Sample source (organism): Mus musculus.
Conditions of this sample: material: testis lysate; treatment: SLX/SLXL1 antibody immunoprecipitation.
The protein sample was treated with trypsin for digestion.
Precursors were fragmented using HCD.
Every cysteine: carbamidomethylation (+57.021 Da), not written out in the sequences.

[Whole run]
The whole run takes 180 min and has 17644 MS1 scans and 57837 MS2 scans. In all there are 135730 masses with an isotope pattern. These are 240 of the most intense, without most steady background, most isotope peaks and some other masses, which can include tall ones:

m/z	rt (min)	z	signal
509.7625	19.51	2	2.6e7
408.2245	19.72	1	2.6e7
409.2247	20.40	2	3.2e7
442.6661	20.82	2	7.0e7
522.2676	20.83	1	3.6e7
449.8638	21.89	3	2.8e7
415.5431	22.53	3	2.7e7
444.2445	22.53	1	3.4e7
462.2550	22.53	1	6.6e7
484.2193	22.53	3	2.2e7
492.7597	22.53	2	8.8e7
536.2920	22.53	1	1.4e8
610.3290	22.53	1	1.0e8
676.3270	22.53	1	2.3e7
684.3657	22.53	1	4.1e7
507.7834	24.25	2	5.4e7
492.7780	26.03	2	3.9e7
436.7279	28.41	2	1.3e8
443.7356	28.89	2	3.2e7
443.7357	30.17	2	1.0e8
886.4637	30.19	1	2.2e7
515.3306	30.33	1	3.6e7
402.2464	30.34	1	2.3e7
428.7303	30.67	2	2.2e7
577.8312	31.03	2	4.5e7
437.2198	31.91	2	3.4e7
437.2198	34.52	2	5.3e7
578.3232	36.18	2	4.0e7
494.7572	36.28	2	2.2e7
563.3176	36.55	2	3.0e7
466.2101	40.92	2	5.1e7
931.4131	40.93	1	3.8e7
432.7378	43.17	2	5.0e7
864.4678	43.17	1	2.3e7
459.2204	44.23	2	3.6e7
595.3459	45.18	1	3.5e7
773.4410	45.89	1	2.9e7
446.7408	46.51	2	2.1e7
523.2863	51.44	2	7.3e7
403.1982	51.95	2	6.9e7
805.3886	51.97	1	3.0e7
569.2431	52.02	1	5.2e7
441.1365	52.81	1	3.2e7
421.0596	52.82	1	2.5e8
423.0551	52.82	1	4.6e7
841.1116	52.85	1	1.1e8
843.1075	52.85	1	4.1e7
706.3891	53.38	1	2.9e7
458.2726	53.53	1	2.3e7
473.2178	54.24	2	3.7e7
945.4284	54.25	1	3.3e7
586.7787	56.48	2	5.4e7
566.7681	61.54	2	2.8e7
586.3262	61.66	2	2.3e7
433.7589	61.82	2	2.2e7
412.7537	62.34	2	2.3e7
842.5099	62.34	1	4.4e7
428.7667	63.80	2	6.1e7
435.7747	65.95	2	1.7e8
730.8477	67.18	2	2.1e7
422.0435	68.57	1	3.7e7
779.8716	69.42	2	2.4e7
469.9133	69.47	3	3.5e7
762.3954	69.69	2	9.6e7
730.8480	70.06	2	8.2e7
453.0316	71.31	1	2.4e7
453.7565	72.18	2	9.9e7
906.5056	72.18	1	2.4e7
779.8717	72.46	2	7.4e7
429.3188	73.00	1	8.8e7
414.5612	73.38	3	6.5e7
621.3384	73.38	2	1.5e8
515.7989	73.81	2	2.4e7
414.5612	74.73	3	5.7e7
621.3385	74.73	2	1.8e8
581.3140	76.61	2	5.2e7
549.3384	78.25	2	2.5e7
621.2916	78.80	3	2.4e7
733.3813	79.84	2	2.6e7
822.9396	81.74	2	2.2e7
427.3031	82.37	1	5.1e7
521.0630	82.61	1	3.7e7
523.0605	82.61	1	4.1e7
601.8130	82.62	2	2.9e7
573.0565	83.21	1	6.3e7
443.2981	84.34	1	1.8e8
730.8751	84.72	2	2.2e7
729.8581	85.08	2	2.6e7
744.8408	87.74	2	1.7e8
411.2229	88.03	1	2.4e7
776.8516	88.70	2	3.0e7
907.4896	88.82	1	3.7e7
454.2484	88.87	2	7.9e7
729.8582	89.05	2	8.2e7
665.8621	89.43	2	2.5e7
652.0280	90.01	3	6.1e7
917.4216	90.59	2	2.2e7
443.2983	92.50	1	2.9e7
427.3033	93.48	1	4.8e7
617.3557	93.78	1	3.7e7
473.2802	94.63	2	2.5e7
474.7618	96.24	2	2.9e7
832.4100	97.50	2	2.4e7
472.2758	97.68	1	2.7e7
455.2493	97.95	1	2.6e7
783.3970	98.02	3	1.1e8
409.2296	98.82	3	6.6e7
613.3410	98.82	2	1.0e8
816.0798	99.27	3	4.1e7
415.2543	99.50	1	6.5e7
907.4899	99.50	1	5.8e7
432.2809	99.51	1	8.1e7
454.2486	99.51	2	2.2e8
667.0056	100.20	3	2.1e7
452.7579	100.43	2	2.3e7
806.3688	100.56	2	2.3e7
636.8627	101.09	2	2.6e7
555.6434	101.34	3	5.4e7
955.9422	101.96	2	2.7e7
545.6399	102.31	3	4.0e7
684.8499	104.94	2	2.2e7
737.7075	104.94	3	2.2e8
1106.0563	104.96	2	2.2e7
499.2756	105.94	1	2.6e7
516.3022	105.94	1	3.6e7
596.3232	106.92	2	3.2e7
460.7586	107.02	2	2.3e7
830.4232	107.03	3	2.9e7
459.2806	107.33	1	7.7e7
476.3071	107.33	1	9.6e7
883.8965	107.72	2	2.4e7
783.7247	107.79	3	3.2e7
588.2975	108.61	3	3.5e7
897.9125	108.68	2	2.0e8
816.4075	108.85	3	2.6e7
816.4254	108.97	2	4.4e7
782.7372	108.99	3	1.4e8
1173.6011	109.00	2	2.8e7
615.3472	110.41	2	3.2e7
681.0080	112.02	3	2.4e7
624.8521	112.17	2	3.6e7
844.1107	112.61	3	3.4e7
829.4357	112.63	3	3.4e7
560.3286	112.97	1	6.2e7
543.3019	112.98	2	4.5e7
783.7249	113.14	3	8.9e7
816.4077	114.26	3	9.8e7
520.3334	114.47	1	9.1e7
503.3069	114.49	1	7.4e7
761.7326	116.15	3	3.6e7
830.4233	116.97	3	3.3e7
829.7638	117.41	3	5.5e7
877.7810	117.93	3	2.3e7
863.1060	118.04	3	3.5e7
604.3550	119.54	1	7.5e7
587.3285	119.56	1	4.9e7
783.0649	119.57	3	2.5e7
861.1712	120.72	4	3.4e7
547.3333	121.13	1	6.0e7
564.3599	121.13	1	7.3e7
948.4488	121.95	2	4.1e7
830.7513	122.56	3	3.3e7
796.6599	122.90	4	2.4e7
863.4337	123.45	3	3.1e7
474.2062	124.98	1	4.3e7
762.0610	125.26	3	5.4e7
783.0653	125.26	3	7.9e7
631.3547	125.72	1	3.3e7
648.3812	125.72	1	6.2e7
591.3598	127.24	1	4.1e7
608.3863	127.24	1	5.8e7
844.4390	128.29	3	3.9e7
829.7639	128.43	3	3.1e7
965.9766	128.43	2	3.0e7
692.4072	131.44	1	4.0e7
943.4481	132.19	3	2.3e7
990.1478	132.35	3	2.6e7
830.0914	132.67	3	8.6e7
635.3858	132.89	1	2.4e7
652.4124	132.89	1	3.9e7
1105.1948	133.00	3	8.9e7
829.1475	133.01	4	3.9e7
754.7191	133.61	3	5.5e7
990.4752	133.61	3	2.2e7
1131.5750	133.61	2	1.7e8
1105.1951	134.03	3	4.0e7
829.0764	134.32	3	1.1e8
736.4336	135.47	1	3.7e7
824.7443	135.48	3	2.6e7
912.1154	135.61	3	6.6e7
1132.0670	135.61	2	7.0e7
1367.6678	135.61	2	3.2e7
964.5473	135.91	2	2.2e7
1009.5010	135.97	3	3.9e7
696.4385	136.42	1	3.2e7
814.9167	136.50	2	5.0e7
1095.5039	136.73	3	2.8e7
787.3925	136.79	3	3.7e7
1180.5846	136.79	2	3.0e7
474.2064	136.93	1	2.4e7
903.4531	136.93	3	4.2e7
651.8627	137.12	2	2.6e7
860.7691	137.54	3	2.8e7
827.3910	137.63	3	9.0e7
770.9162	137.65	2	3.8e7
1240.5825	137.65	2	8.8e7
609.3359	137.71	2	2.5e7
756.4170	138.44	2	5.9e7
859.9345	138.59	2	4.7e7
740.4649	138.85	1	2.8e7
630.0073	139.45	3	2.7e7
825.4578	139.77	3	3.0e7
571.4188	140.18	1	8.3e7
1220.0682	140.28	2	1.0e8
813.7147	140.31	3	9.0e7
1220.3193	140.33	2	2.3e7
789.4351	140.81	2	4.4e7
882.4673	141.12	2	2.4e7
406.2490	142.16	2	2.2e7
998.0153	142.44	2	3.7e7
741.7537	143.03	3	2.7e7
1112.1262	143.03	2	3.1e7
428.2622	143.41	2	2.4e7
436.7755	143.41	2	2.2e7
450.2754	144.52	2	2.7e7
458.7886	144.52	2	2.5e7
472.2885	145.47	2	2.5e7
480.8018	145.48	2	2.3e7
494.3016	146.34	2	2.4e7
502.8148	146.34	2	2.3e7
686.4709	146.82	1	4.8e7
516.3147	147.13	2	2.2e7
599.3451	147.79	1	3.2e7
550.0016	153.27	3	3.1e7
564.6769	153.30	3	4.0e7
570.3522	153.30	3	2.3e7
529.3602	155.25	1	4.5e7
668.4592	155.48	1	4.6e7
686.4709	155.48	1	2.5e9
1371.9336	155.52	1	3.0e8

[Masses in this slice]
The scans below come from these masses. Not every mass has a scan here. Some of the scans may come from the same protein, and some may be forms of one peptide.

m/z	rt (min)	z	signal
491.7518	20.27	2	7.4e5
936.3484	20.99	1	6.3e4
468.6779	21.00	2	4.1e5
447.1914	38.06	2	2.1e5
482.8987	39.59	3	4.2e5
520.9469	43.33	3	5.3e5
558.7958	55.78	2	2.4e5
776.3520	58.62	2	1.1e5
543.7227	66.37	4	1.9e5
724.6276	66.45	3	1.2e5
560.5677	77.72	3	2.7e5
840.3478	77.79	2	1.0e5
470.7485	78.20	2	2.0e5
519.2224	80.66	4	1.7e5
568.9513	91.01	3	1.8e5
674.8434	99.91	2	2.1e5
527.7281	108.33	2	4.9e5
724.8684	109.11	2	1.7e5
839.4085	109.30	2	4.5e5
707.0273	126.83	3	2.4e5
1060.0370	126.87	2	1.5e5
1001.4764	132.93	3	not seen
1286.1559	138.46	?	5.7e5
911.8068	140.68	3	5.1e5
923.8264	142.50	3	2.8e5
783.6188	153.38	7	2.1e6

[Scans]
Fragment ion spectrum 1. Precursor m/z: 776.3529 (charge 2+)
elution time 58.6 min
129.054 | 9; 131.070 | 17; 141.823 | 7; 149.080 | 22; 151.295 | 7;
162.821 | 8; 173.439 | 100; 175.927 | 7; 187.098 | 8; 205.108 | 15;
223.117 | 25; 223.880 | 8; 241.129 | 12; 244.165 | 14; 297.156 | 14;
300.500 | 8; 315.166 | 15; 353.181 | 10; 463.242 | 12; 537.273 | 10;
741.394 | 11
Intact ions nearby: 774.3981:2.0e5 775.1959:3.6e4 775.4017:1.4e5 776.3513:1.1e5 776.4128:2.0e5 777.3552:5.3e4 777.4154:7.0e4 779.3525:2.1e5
Fragment annotation: none
Interpretation: none found

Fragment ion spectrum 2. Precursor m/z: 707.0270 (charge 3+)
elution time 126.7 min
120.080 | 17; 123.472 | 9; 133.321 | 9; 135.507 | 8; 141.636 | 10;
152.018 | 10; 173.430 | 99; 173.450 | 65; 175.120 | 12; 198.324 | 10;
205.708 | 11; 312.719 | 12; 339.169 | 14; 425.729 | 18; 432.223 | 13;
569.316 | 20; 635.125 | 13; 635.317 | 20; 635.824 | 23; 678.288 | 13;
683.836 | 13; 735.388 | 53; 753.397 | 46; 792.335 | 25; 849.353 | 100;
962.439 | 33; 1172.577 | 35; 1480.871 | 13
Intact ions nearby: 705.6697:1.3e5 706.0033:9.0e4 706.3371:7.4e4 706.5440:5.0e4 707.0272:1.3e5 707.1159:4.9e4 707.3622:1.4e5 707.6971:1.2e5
Fragment annotation:
* 175.120 = y1 +R
* 432.223 = y3 +QE
* 678.288 = y5 +MD
* 792.335 = y6 +N
* 849.353 = y7 +G
* 962.439 = y8 +L
* 1172.577 = y10 +PL
* 635.317 = y11^2+ +P
* 683.836 = y12^2+ +P
* 569.316 = b6
* 753.397 = b8 +PS
* 735.388 = b8-H2O
* 339.169 = internal-PGPS
* 120.080 = Imm-F
* 635.824 = y11^2+ isotope
Interpretation: VPFAPGPSPPPLLGNMDQER (firm)
From: GRB10-interacting GYF protein 1 (Gigyf1, Q99MR1)

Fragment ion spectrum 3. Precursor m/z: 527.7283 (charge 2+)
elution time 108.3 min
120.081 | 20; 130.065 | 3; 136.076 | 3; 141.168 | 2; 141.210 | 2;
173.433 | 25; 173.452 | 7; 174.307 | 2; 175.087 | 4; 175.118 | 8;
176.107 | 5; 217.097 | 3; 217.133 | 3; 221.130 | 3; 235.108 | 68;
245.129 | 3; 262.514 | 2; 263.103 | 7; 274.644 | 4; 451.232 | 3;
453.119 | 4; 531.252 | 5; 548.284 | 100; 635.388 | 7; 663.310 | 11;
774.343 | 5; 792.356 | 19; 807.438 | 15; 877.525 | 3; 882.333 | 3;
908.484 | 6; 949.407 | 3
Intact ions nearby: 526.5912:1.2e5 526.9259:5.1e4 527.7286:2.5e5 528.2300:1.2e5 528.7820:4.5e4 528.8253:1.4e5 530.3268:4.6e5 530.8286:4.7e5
Fragment annotation:
* 175.118 = y1 +R
* 451.232 = y3 +FE
* 548.284 = y4 +P
* 274.644 = y4^2+
* 663.310 = y5 +D
* 792.356 = y6 +E
* 263.103 = b2 +DF
* 531.252 = y4-NH3
* 774.343 = y6-H2O
* 235.108 = a2
* 217.133 = internal-PF-CO
* 245.129 = internal-PF
* 120.081 = Imm-F
Interpretation: DFEDPFER (firm)
From: Spermatogenesis-associated protein 6 (Spata6, Q3U6K5)

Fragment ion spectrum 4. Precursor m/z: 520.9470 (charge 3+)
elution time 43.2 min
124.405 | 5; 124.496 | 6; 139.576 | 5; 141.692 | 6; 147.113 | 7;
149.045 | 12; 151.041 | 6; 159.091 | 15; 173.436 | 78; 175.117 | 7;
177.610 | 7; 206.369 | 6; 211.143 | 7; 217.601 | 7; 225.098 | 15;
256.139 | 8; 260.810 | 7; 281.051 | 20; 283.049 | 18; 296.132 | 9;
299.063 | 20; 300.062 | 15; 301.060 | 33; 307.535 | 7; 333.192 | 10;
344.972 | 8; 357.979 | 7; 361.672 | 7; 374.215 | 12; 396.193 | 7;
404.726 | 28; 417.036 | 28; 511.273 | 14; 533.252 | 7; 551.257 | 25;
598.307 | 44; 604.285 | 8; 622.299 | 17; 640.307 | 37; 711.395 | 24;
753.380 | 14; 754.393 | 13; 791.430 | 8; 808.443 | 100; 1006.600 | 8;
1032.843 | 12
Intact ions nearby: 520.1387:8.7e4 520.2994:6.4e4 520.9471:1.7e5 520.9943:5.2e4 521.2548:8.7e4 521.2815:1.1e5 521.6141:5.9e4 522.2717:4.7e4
Fragment annotation:
* 175.117 = y1 +R
* 374.215 = y4 +GAA
* 511.273 = y5 +H
* 256.139 = y5^2+
* 598.307 = y6 +S
* 711.395 = y7 +L
* 808.443 = y8 +P
* 404.726 = y8^2+
* 225.098 = b2 +HS
* 640.307 = b7
* 753.380 = b8 +L
* 551.257 = b6-H2O
* 622.299 = b7-H2O
* 211.143 = internal-LP
Interpretation: HSTAATALPLSHGAAR (firm)
From: GRB10-interacting GYF protein 1 (Gigyf1, Q99MR1)

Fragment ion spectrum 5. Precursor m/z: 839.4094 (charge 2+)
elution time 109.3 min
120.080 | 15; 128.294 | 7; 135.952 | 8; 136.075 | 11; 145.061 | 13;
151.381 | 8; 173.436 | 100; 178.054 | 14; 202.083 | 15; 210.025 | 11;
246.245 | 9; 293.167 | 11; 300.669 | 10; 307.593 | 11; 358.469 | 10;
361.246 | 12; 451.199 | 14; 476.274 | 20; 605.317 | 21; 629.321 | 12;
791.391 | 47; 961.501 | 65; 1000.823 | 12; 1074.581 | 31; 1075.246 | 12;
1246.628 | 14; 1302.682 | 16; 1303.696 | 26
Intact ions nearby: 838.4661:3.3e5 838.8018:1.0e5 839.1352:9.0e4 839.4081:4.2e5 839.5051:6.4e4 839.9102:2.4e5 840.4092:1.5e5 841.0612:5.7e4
Fragment annotation:
* 361.246 = y3 +TLK
* 476.274 = y4 +D
* 605.317 = y5 +E
* 791.391 = y6 +W
* 961.501 = y8 +GL
* 1074.581 = y9 +L
* 1302.682 = y12 +GGN
* 145.061 = b2 +SG
* 202.083 = b3 +G
* 1303.696 = y12 isotope
Interpretation: SGGSSGGNLGLWEDTLK (firm)
From: GRB10-interacting GYF protein 1 (Gigyf1, Q99MR1)

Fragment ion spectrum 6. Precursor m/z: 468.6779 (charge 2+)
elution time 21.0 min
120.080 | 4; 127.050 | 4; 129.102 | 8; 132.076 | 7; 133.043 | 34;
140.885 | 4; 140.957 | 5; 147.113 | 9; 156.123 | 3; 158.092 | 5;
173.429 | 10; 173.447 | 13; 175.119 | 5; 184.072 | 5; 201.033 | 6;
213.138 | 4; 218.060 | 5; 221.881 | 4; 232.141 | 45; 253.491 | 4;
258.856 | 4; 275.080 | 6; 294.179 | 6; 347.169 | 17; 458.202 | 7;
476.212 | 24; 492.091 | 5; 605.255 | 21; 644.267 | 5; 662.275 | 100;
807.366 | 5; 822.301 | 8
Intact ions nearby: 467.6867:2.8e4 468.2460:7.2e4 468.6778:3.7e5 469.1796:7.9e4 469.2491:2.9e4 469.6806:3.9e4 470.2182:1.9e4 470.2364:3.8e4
Fragment annotation:
* 175.119 = y1 +R
* 232.141 = y2 +G
* 347.169 = y3 +D
* 476.212 = y4 +E
* 605.255 = y5 +E
* 662.275 = y6 +G
* 822.301 = y7 +C
* 275.080 = b3 +GGC
* 158.092 = y1-NH3
* 458.202 = y4-H2O
* 644.267 = y6-H2O
* 218.060 = internal-GC
* 133.043 = Imm-C(cam)
Interpretation: GGCGEEDGR (firm)
From: GRB10-interacting GYF protein 1 (Gigyf1, Q99MR1)

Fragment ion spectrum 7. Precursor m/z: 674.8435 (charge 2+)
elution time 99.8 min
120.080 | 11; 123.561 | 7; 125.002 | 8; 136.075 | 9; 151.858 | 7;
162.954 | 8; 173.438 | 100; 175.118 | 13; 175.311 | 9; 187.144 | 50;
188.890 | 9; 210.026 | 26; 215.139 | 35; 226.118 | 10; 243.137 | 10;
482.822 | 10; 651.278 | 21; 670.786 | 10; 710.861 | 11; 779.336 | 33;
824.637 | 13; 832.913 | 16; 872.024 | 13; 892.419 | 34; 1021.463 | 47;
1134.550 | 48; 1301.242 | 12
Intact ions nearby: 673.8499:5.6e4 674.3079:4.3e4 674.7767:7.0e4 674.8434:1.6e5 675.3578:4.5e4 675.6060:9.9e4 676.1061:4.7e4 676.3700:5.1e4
Fragment annotation:
* 175.118 = y1 +R
* 651.278 = y5
* 779.336 = y6 +Q
* 892.419 = y7 +L
* 1021.463 = y8 +E
* 1134.550 = y9 +L
* 215.139 = b2 +TL
* 187.144 = a2
* 243.137 = internal-LE
Interpretation: TLLELQMESER (firm)
From: GRB10-interacting GYF protein 1 (Gigyf1, Q99MR1)

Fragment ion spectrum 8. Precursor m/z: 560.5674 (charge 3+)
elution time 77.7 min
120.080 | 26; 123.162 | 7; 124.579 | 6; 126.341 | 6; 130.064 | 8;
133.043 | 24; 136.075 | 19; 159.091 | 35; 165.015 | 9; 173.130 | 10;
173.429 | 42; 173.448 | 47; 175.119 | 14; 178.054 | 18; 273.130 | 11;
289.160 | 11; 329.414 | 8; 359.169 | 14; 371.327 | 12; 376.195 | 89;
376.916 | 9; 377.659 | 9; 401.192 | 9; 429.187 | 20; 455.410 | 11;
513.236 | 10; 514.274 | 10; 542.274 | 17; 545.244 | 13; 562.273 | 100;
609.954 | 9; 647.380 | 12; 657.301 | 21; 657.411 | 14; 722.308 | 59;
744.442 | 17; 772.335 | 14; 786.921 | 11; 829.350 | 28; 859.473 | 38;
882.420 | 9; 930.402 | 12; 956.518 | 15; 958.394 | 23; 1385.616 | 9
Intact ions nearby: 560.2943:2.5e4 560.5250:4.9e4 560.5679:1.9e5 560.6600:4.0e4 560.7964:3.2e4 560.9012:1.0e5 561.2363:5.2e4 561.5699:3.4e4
Fragment annotation:
* 175.119 = y1 +R
* 289.160 = y2 +N
* 376.195 = y3 +S
* 562.273 = y4 +W
* 722.308 = y5 +C
* 429.187 = b4
* 542.274 = b5 +L
* 657.301 = b6 +D
* 772.335 = b7 +D
* 829.350 = b8 +G
* 958.394 = b9 +E
* 359.169 = y3-NH3
* 545.244 = y4-NH3
* 273.130 = y4-NH3^2+
* 377.659 = b7-H2O^2+
* 401.192 = a4
* 930.402 = a9
* 120.080 = Imm-F
* 133.043 = Imm-C(cam)
* 159.091 = Imm-W
Interpretation: GSFHLDDGECWSNR (firm)
From: Spermatogenesis-associated protein 6 (Spata6, Q3U6K5)

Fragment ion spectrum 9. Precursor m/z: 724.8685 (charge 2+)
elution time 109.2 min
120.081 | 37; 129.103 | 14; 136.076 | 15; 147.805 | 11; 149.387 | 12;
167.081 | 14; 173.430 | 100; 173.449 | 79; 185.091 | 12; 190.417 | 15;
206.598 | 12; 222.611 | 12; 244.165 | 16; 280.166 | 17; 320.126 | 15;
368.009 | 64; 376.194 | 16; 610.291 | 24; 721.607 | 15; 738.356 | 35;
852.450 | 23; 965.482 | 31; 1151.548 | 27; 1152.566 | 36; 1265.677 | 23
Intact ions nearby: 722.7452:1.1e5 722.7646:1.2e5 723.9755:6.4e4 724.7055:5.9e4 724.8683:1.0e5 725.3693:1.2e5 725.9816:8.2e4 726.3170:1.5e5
Fragment annotation:
* 376.194 = y3 +SNR
* 610.291 = y5 +AY
* 738.356 = y6 +Q
* 965.482 = y8 +NL
* 1151.548 = y9 +W
* 185.091 = b2 +PS
* 167.081 = b2-H2O
* 280.166 = b3-H2O
* 136.076 = Imm-Y
Interpretation: PSLWNLQAYSNR (firm)
From: Testisin (Prss21, Q9JHJ7)

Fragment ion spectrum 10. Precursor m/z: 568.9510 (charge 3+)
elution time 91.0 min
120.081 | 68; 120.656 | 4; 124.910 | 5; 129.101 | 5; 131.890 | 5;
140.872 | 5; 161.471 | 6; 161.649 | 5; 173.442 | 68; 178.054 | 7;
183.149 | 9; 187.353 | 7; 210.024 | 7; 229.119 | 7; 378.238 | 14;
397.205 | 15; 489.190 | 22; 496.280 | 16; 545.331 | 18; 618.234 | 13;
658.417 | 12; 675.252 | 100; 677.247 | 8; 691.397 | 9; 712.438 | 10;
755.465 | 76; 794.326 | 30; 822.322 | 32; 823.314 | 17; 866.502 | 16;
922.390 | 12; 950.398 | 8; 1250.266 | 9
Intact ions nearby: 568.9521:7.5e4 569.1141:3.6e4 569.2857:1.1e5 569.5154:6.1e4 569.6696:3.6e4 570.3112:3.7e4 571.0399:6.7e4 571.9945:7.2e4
Fragment annotation:
* 545.331 = y5
* 658.417 = y6 +L
* 755.465 = y7 +P
* 378.238 = y7^2+
* 489.190 = b4
* 618.234 = b5 +E
* 675.252 = b6 +G
* 822.322 = b7 +F
* 129.101 = y1-H2O
* 866.502 = y8-NH3
* 794.326 = a7
* 229.119 = internal-EV
* 496.280 = internal-PLGEV
* 120.081 = Imm-F
Interpretation: RGCDEGFQPLGEVIK (firm)
From: GRB10-interacting GYF protein 1 (Gigyf1, Q99MR1)

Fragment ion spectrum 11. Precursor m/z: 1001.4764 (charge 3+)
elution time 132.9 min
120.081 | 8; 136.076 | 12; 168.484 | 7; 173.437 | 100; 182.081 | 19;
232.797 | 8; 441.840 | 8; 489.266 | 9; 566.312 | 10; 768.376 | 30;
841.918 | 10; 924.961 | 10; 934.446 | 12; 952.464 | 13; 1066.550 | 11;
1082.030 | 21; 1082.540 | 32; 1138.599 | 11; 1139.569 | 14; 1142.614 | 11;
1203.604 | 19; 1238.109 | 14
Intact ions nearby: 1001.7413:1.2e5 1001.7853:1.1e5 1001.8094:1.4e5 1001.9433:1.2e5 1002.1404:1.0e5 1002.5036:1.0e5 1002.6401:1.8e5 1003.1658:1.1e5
Fragment annotation:
* 182.081 = y1 +Y
* 566.312 = b5
* 768.376 = b7 +SD
* 952.464 = b9 +PS
* 1082.030 = b21^2+
* 934.446 = b9-H2O
* 136.076 = Imm-Y
* 1082.540 = b21^2+ isotope
Interpretation: ALMLHSDPSILGYSLHGPSGEIESVDDY (tentative)
From: GRB10-interacting GYF protein 1 (Gigyf1, Q99MR1), if the peptide is right

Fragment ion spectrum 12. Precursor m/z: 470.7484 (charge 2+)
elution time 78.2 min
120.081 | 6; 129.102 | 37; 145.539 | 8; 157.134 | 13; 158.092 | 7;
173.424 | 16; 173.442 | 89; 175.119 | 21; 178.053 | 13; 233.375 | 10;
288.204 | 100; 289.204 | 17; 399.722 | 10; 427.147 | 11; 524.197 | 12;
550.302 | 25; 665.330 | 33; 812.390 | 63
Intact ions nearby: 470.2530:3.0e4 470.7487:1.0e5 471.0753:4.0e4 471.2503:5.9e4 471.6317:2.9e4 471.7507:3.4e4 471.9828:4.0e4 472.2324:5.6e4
Fragment annotation:
* 175.119 = y1 +R
* 288.204 = y2 +L
* 550.302 = y4 +FD
* 665.330 = y5 +D
* 812.390 = y6 +F
* 158.092 = y1-NH3
* 120.081 = Imm-F
Interpretation: KFDFDLR (firm)
From: GRB10-interacting GYF protein 1 (Gigyf1, Q99MR1)

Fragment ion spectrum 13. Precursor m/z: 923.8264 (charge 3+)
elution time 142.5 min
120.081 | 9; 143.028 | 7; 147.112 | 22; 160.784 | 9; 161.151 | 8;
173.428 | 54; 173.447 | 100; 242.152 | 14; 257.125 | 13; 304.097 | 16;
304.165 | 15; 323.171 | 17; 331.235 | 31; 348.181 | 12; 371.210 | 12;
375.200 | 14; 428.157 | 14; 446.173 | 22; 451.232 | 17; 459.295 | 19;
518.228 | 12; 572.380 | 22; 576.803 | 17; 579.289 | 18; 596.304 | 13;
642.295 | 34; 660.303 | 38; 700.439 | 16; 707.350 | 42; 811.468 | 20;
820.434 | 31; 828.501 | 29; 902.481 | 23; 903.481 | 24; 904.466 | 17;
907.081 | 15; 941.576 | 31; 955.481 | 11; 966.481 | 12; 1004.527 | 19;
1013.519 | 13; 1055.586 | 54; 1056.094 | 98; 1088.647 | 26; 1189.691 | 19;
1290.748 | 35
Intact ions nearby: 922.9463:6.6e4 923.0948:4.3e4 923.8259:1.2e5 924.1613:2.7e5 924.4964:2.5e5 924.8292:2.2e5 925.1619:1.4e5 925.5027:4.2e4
Fragment annotation:
* 147.112 = y1 +K
* 331.235 = y3 +AL
* 459.295 = y4 +Q
* 572.380 = y5 +L
* 700.439 = y6 +Q
* 828.501 = y7 +Q
* 941.576 = y8 +L
* 1088.647 = y9 +F
* 1189.691 = y10 +T
* 1290.748 = y11 +T
* 1055.586 = y18^2+
* 446.173 = b5
* 660.303 = b7 +LT
* 811.468 = y7-NH3
* 428.157 = b5-H2O
* 642.295 = b7-H2O
* 304.097 = internal-MGD
* 323.171 = internal-PPQ
* 451.232 = internal-PPQQ
* 579.289 = internal-PPQQQ
* 707.350 = internal-PPQQQQ
* 120.081 = Imm-F
* 1056.094 = y18^2+ isotope
Interpretation: AAMGDLTPPQQQQLTTFLQQLQALK (firm)
From: GRB10-interacting GYF protein 1 (Gigyf1, Q99MR1)

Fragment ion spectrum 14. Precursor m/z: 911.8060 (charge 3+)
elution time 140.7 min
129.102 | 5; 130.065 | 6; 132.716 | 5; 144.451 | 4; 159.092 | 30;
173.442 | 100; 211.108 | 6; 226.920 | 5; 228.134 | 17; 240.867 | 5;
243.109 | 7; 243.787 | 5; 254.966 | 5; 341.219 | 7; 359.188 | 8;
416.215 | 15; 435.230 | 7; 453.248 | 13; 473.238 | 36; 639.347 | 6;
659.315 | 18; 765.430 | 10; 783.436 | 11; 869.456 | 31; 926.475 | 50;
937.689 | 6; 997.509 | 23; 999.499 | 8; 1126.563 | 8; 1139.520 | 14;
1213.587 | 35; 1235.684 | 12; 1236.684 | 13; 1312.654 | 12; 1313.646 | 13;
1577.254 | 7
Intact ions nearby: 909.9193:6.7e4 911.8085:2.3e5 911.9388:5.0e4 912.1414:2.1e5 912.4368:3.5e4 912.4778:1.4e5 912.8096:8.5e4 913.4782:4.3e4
Fragment annotation:
* 416.215 = y4
* 473.238 = y5 +G
* 659.315 = y6 +W
* 869.456 = y8 +PL
* 435.230 = y8^2+
* 926.475 = y9 +G
* 997.509 = y10 +A
* 1126.563 = y11 +E
* 1213.587 = y12 +S
* 1312.654 = y13 +V
* 228.134 = b2 +VQ
* 341.219 = b3 +L
* 783.436 = b9
* 1235.684 = b13
* 129.102 = y1-H2O
* 211.108 = b2-NH3
* 765.430 = b9-H2O
* 243.109 = internal-NQ
* 453.248 = internal-PLNQ
* 159.092 = Imm-W
* 1236.684 = b13 isotope
* 1313.646 = y13 isotope
Interpretation: VQLGGLGSAPLNQWVSEAGPLWGGPDK (firm)
From: GRB10-interacting GYF protein 1 (Gigyf1, Q99MR1)

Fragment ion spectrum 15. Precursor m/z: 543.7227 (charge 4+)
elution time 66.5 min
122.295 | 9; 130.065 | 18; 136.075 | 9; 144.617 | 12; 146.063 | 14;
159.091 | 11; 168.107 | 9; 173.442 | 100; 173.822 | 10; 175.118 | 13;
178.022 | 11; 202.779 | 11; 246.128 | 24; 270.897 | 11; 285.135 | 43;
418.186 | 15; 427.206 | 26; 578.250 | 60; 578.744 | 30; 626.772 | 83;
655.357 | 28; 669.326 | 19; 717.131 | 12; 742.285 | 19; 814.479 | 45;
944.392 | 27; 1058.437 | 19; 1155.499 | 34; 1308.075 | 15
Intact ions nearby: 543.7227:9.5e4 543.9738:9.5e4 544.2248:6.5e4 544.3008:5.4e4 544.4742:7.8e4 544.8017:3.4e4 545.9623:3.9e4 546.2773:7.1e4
Fragment annotation:
* 175.118 = y1 +R
* 427.206 = y3 +HD
* 669.326 = y5 +EI
* 944.392 = y7 +CD
* 1058.437 = y8 +N
* 1155.499 = y9 +P
* 578.250 = y9^2+
* 626.772 = y10^2+ +P
* 418.186 = y10^3+
* 285.135 = b2 +FH
* 159.091 = Imm-W
Interpretation: FHSDWCSPPNCDEIHDR (firm)
From: Spermatogenesis-associated protein 6 (Spata6, Q3U6K5)

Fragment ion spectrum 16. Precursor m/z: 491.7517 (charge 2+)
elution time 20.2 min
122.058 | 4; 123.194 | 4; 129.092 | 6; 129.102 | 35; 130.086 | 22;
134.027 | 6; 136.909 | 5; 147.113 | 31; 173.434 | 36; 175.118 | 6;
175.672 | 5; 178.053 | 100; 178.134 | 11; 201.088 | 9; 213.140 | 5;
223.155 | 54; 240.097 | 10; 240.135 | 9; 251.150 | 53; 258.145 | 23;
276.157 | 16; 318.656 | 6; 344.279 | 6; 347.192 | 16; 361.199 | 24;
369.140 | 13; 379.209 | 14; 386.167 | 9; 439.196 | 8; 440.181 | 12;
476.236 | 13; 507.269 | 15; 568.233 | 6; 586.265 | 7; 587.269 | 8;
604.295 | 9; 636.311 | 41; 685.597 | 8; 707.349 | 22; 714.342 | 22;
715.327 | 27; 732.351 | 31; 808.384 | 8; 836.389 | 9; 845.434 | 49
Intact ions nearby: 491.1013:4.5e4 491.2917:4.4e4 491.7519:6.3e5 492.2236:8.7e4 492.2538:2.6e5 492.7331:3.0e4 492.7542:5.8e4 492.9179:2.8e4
Fragment annotation:
* 147.113 = y1 +K
* 276.157 = y2 +E
* 347.192 = y3 +A
* 476.236 = y4 +E
* 604.295 = y5 +Q
* 732.351 = y6 +Q
* 845.434 = y7 +L
* 251.150 = b2 +HL
* 379.209 = b3 +Q
* 507.269 = b4 +Q
* 636.311 = b5 +E
* 318.656 = b5^2+
* 707.349 = b6 +A
* 836.389 = b7 +E
* 129.102 = y1-H2O
* 130.086 = y1-NH3
* 258.145 = y2-H2O
* 587.269 = y5-NH3
* 714.342 = y6-H2O
* 715.327 = y6-NH3
* 361.199 = b3-H2O
* 223.155 = a2
* 201.088 = internal-EA
* 386.167 = internal-QQE
Interpretation: HLQQEAEK (firm)
From: GRB10-interacting GYF protein 1 (Gigyf1, Q99MR1)

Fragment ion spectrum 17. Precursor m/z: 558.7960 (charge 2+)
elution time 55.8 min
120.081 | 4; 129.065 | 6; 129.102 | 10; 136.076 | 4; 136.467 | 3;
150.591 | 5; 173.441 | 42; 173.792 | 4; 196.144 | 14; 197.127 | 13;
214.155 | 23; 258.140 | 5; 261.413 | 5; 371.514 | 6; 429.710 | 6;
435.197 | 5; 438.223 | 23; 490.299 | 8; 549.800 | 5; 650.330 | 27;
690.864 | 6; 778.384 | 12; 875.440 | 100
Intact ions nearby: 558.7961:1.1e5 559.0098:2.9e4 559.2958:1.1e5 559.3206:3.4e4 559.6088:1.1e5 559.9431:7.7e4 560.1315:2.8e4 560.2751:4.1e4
Fragment annotation:
* 490.299 = y4
* 650.330 = y5 +C
* 778.384 = y6 +Q
* 875.440 = y7 +P
* 438.223 = y7^2+
* 429.710 = y7-NH3^2+
* 214.155 = a2
Interpretation: QLPQCTTLR (firm)
From: GRB10-interacting GYF protein 1 (Gigyf1, Q99MR1)

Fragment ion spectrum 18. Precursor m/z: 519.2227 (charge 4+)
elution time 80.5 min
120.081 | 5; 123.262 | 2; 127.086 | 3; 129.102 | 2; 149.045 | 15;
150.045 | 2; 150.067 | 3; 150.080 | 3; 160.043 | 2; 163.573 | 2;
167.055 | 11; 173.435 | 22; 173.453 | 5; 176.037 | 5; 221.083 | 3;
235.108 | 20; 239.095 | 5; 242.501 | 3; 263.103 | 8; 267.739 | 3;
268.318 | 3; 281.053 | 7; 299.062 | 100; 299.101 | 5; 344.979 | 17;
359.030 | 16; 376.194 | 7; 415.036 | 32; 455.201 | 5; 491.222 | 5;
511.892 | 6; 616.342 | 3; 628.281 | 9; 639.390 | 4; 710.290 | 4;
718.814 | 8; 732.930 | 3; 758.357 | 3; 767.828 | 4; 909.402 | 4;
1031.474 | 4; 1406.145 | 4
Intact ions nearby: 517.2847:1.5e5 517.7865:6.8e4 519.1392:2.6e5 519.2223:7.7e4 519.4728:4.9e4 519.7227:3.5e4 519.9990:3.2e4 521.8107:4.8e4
Fragment annotation:
* 376.194 = y3 +SNR
* 491.222 = y4 +D
* 628.281 = y5 +H
* 909.402 = y8 +SGH
* 455.201 = y8^2+
* 718.814 = y13^2+
* 511.892 = y14^3+ +P
* 263.103 = b2 +DF
* 710.290 = y13-NH3^2+
* 235.108 = a2
* 120.081 = Imm-F
Interpretation: DFMFPGPNQMSGHHDSNR (good)
From: Spermatogenesis-associated protein 6 (Spata6, Q3U6K5)

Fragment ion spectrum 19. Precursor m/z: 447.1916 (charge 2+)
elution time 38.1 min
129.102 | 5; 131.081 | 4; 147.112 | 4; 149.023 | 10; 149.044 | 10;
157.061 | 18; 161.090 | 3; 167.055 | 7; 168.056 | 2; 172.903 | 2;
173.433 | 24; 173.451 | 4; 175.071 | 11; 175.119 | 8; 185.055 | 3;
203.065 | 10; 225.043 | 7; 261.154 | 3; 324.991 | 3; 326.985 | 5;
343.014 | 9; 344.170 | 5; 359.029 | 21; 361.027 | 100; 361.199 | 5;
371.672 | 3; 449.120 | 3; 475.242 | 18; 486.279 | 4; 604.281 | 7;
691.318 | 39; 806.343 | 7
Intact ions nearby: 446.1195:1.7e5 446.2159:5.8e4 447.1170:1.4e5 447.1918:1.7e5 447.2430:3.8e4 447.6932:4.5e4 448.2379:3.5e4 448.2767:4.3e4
Fragment annotation:
* 175.119 = y1 +R
* 361.199 = y2 +W
* 475.242 = y3 +N
* 604.281 = y4 +E
* 691.318 = y5 +S
* 806.343 = y6 +D
* 203.065 = b2 +SD
* 344.170 = y2-NH3
* 185.055 = b2-H2O
* 175.071 = a2
Interpretation: SDSENWR (firm)
From: GRB10-interacting GYF protein 1 (Gigyf1, Q99MR1)

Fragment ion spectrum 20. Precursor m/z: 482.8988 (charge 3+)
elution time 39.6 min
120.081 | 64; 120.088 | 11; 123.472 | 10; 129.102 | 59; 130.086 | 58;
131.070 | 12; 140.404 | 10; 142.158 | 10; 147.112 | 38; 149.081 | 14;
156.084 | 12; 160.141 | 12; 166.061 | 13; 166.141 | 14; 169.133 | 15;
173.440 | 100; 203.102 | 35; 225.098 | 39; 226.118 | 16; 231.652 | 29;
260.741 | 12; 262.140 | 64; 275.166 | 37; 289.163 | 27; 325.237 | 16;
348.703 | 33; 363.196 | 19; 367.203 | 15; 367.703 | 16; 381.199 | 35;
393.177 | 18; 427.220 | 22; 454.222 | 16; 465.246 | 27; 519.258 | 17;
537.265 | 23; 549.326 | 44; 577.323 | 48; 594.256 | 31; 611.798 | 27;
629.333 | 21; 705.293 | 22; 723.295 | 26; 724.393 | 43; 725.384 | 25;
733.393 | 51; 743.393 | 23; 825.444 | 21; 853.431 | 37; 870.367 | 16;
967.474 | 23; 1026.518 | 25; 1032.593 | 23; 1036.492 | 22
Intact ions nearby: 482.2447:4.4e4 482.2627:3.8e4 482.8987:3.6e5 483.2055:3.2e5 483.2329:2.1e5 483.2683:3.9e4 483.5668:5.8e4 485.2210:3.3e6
Fragment annotation:
* 147.112 = y1 +K
* 262.140 = y2 +D
* 393.177 = y3 +M
* 594.256 = y5 +NS
* 723.295 = y6 +E
* 870.367 = y7 +F
* 611.798 = y10^2+ +RPV
* 225.098 = b2 +SH
* 381.199 = b3 +R
* 577.323 = b5 +PV
* 289.163 = b5^2+
* 724.393 = b6 +F
* 853.431 = b7 +E
* 427.220 = b7^2+
* 967.474 = b8 +N
* 129.102 = y1-H2O
* 130.086 = y1-NH3
* 705.293 = y6-H2O
* 1036.492 = b9-H2O
* 549.326 = a5
* 120.081 = Imm-F
Interpretation: SHRPVFENSMDK (firm)
From: Spermatogenesis-associated protein 6 (Spata6, Q3U6K5)

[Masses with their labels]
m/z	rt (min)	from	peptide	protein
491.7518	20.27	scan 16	HLQQEAEK	Gigyf1
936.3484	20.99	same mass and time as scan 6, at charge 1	GGCGEEDGR	Gigyf1
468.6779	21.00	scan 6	GGCGEEDGR	Gigyf1
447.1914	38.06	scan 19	SDSENWR	Gigyf1
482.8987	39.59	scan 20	SHRPVFENSMDK	Spata6
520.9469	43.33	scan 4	HSTAATALPLSHGAAR	Gigyf1
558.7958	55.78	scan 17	QLPQCTTLR	Gigyf1
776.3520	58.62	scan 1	not assigned	-
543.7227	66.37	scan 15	FHSDWCSPPNCDEIHDR	Spata6
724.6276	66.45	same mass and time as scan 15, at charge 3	FHSDWCSPPNCDEIHDR	Spata6
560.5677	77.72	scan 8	GSFHLDDGECWSNR	Spata6
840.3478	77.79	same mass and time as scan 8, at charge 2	GSFHLDDGECWSNR	Spata6
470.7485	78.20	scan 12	KFDFDLR	Gigyf1
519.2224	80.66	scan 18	DFMFPGPNQMSGHHDSNR	Spata6
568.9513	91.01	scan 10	RGCDEGFQPLGEVIK	Gigyf1
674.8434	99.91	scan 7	TLLELQMESER	Gigyf1
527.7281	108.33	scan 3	DFEDPFER	Spata6
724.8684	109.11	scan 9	PSLWNLQAYSNR	Prss21
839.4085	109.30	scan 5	SGGSSGGNLGLWEDTLK	Gigyf1
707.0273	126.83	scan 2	VPFAPGPSPPPLLGNMDQER	Gigyf1
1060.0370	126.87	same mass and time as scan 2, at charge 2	VPFAPGPSPPPLLGNMDQER	Gigyf1
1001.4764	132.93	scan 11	ALMLHSDPSILGYSLHGPSGEIESVDDY (uncertain)	Gigyf1, if the peptide is right
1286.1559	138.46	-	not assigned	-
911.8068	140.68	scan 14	VQLGGLGSAPLNQWVSEAGPLWGGPDK	Gigyf1
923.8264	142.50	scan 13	AAMGDLTPPQQQQLTTFLQQLQALK	Gigyf1
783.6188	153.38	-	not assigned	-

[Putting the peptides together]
- Scans 2, 4, 5, 6, 7, 10, 12, 13, 14, 16, 17 and 19: 12 peptides of GRB10-interacting GYF protein 1 (Gigyf1, Q99MR1). These scans cover residues 193-199, 247-253, 257-265, 429-436, 462-477, 514-528, 533-552, 581-589, 592-616, 773-783 and 804-847 of its 1044 residues. Scan 11 may belong here too.
- Scans 3, 8, 15, 18 and 20: 5 peptides of Spermatogenesis-associated protein 6 (Spata6, Q3U6K5). These scans cover residues 107-124, 312-319, 366-382, 436-449 and 457-468 of its 488 residues.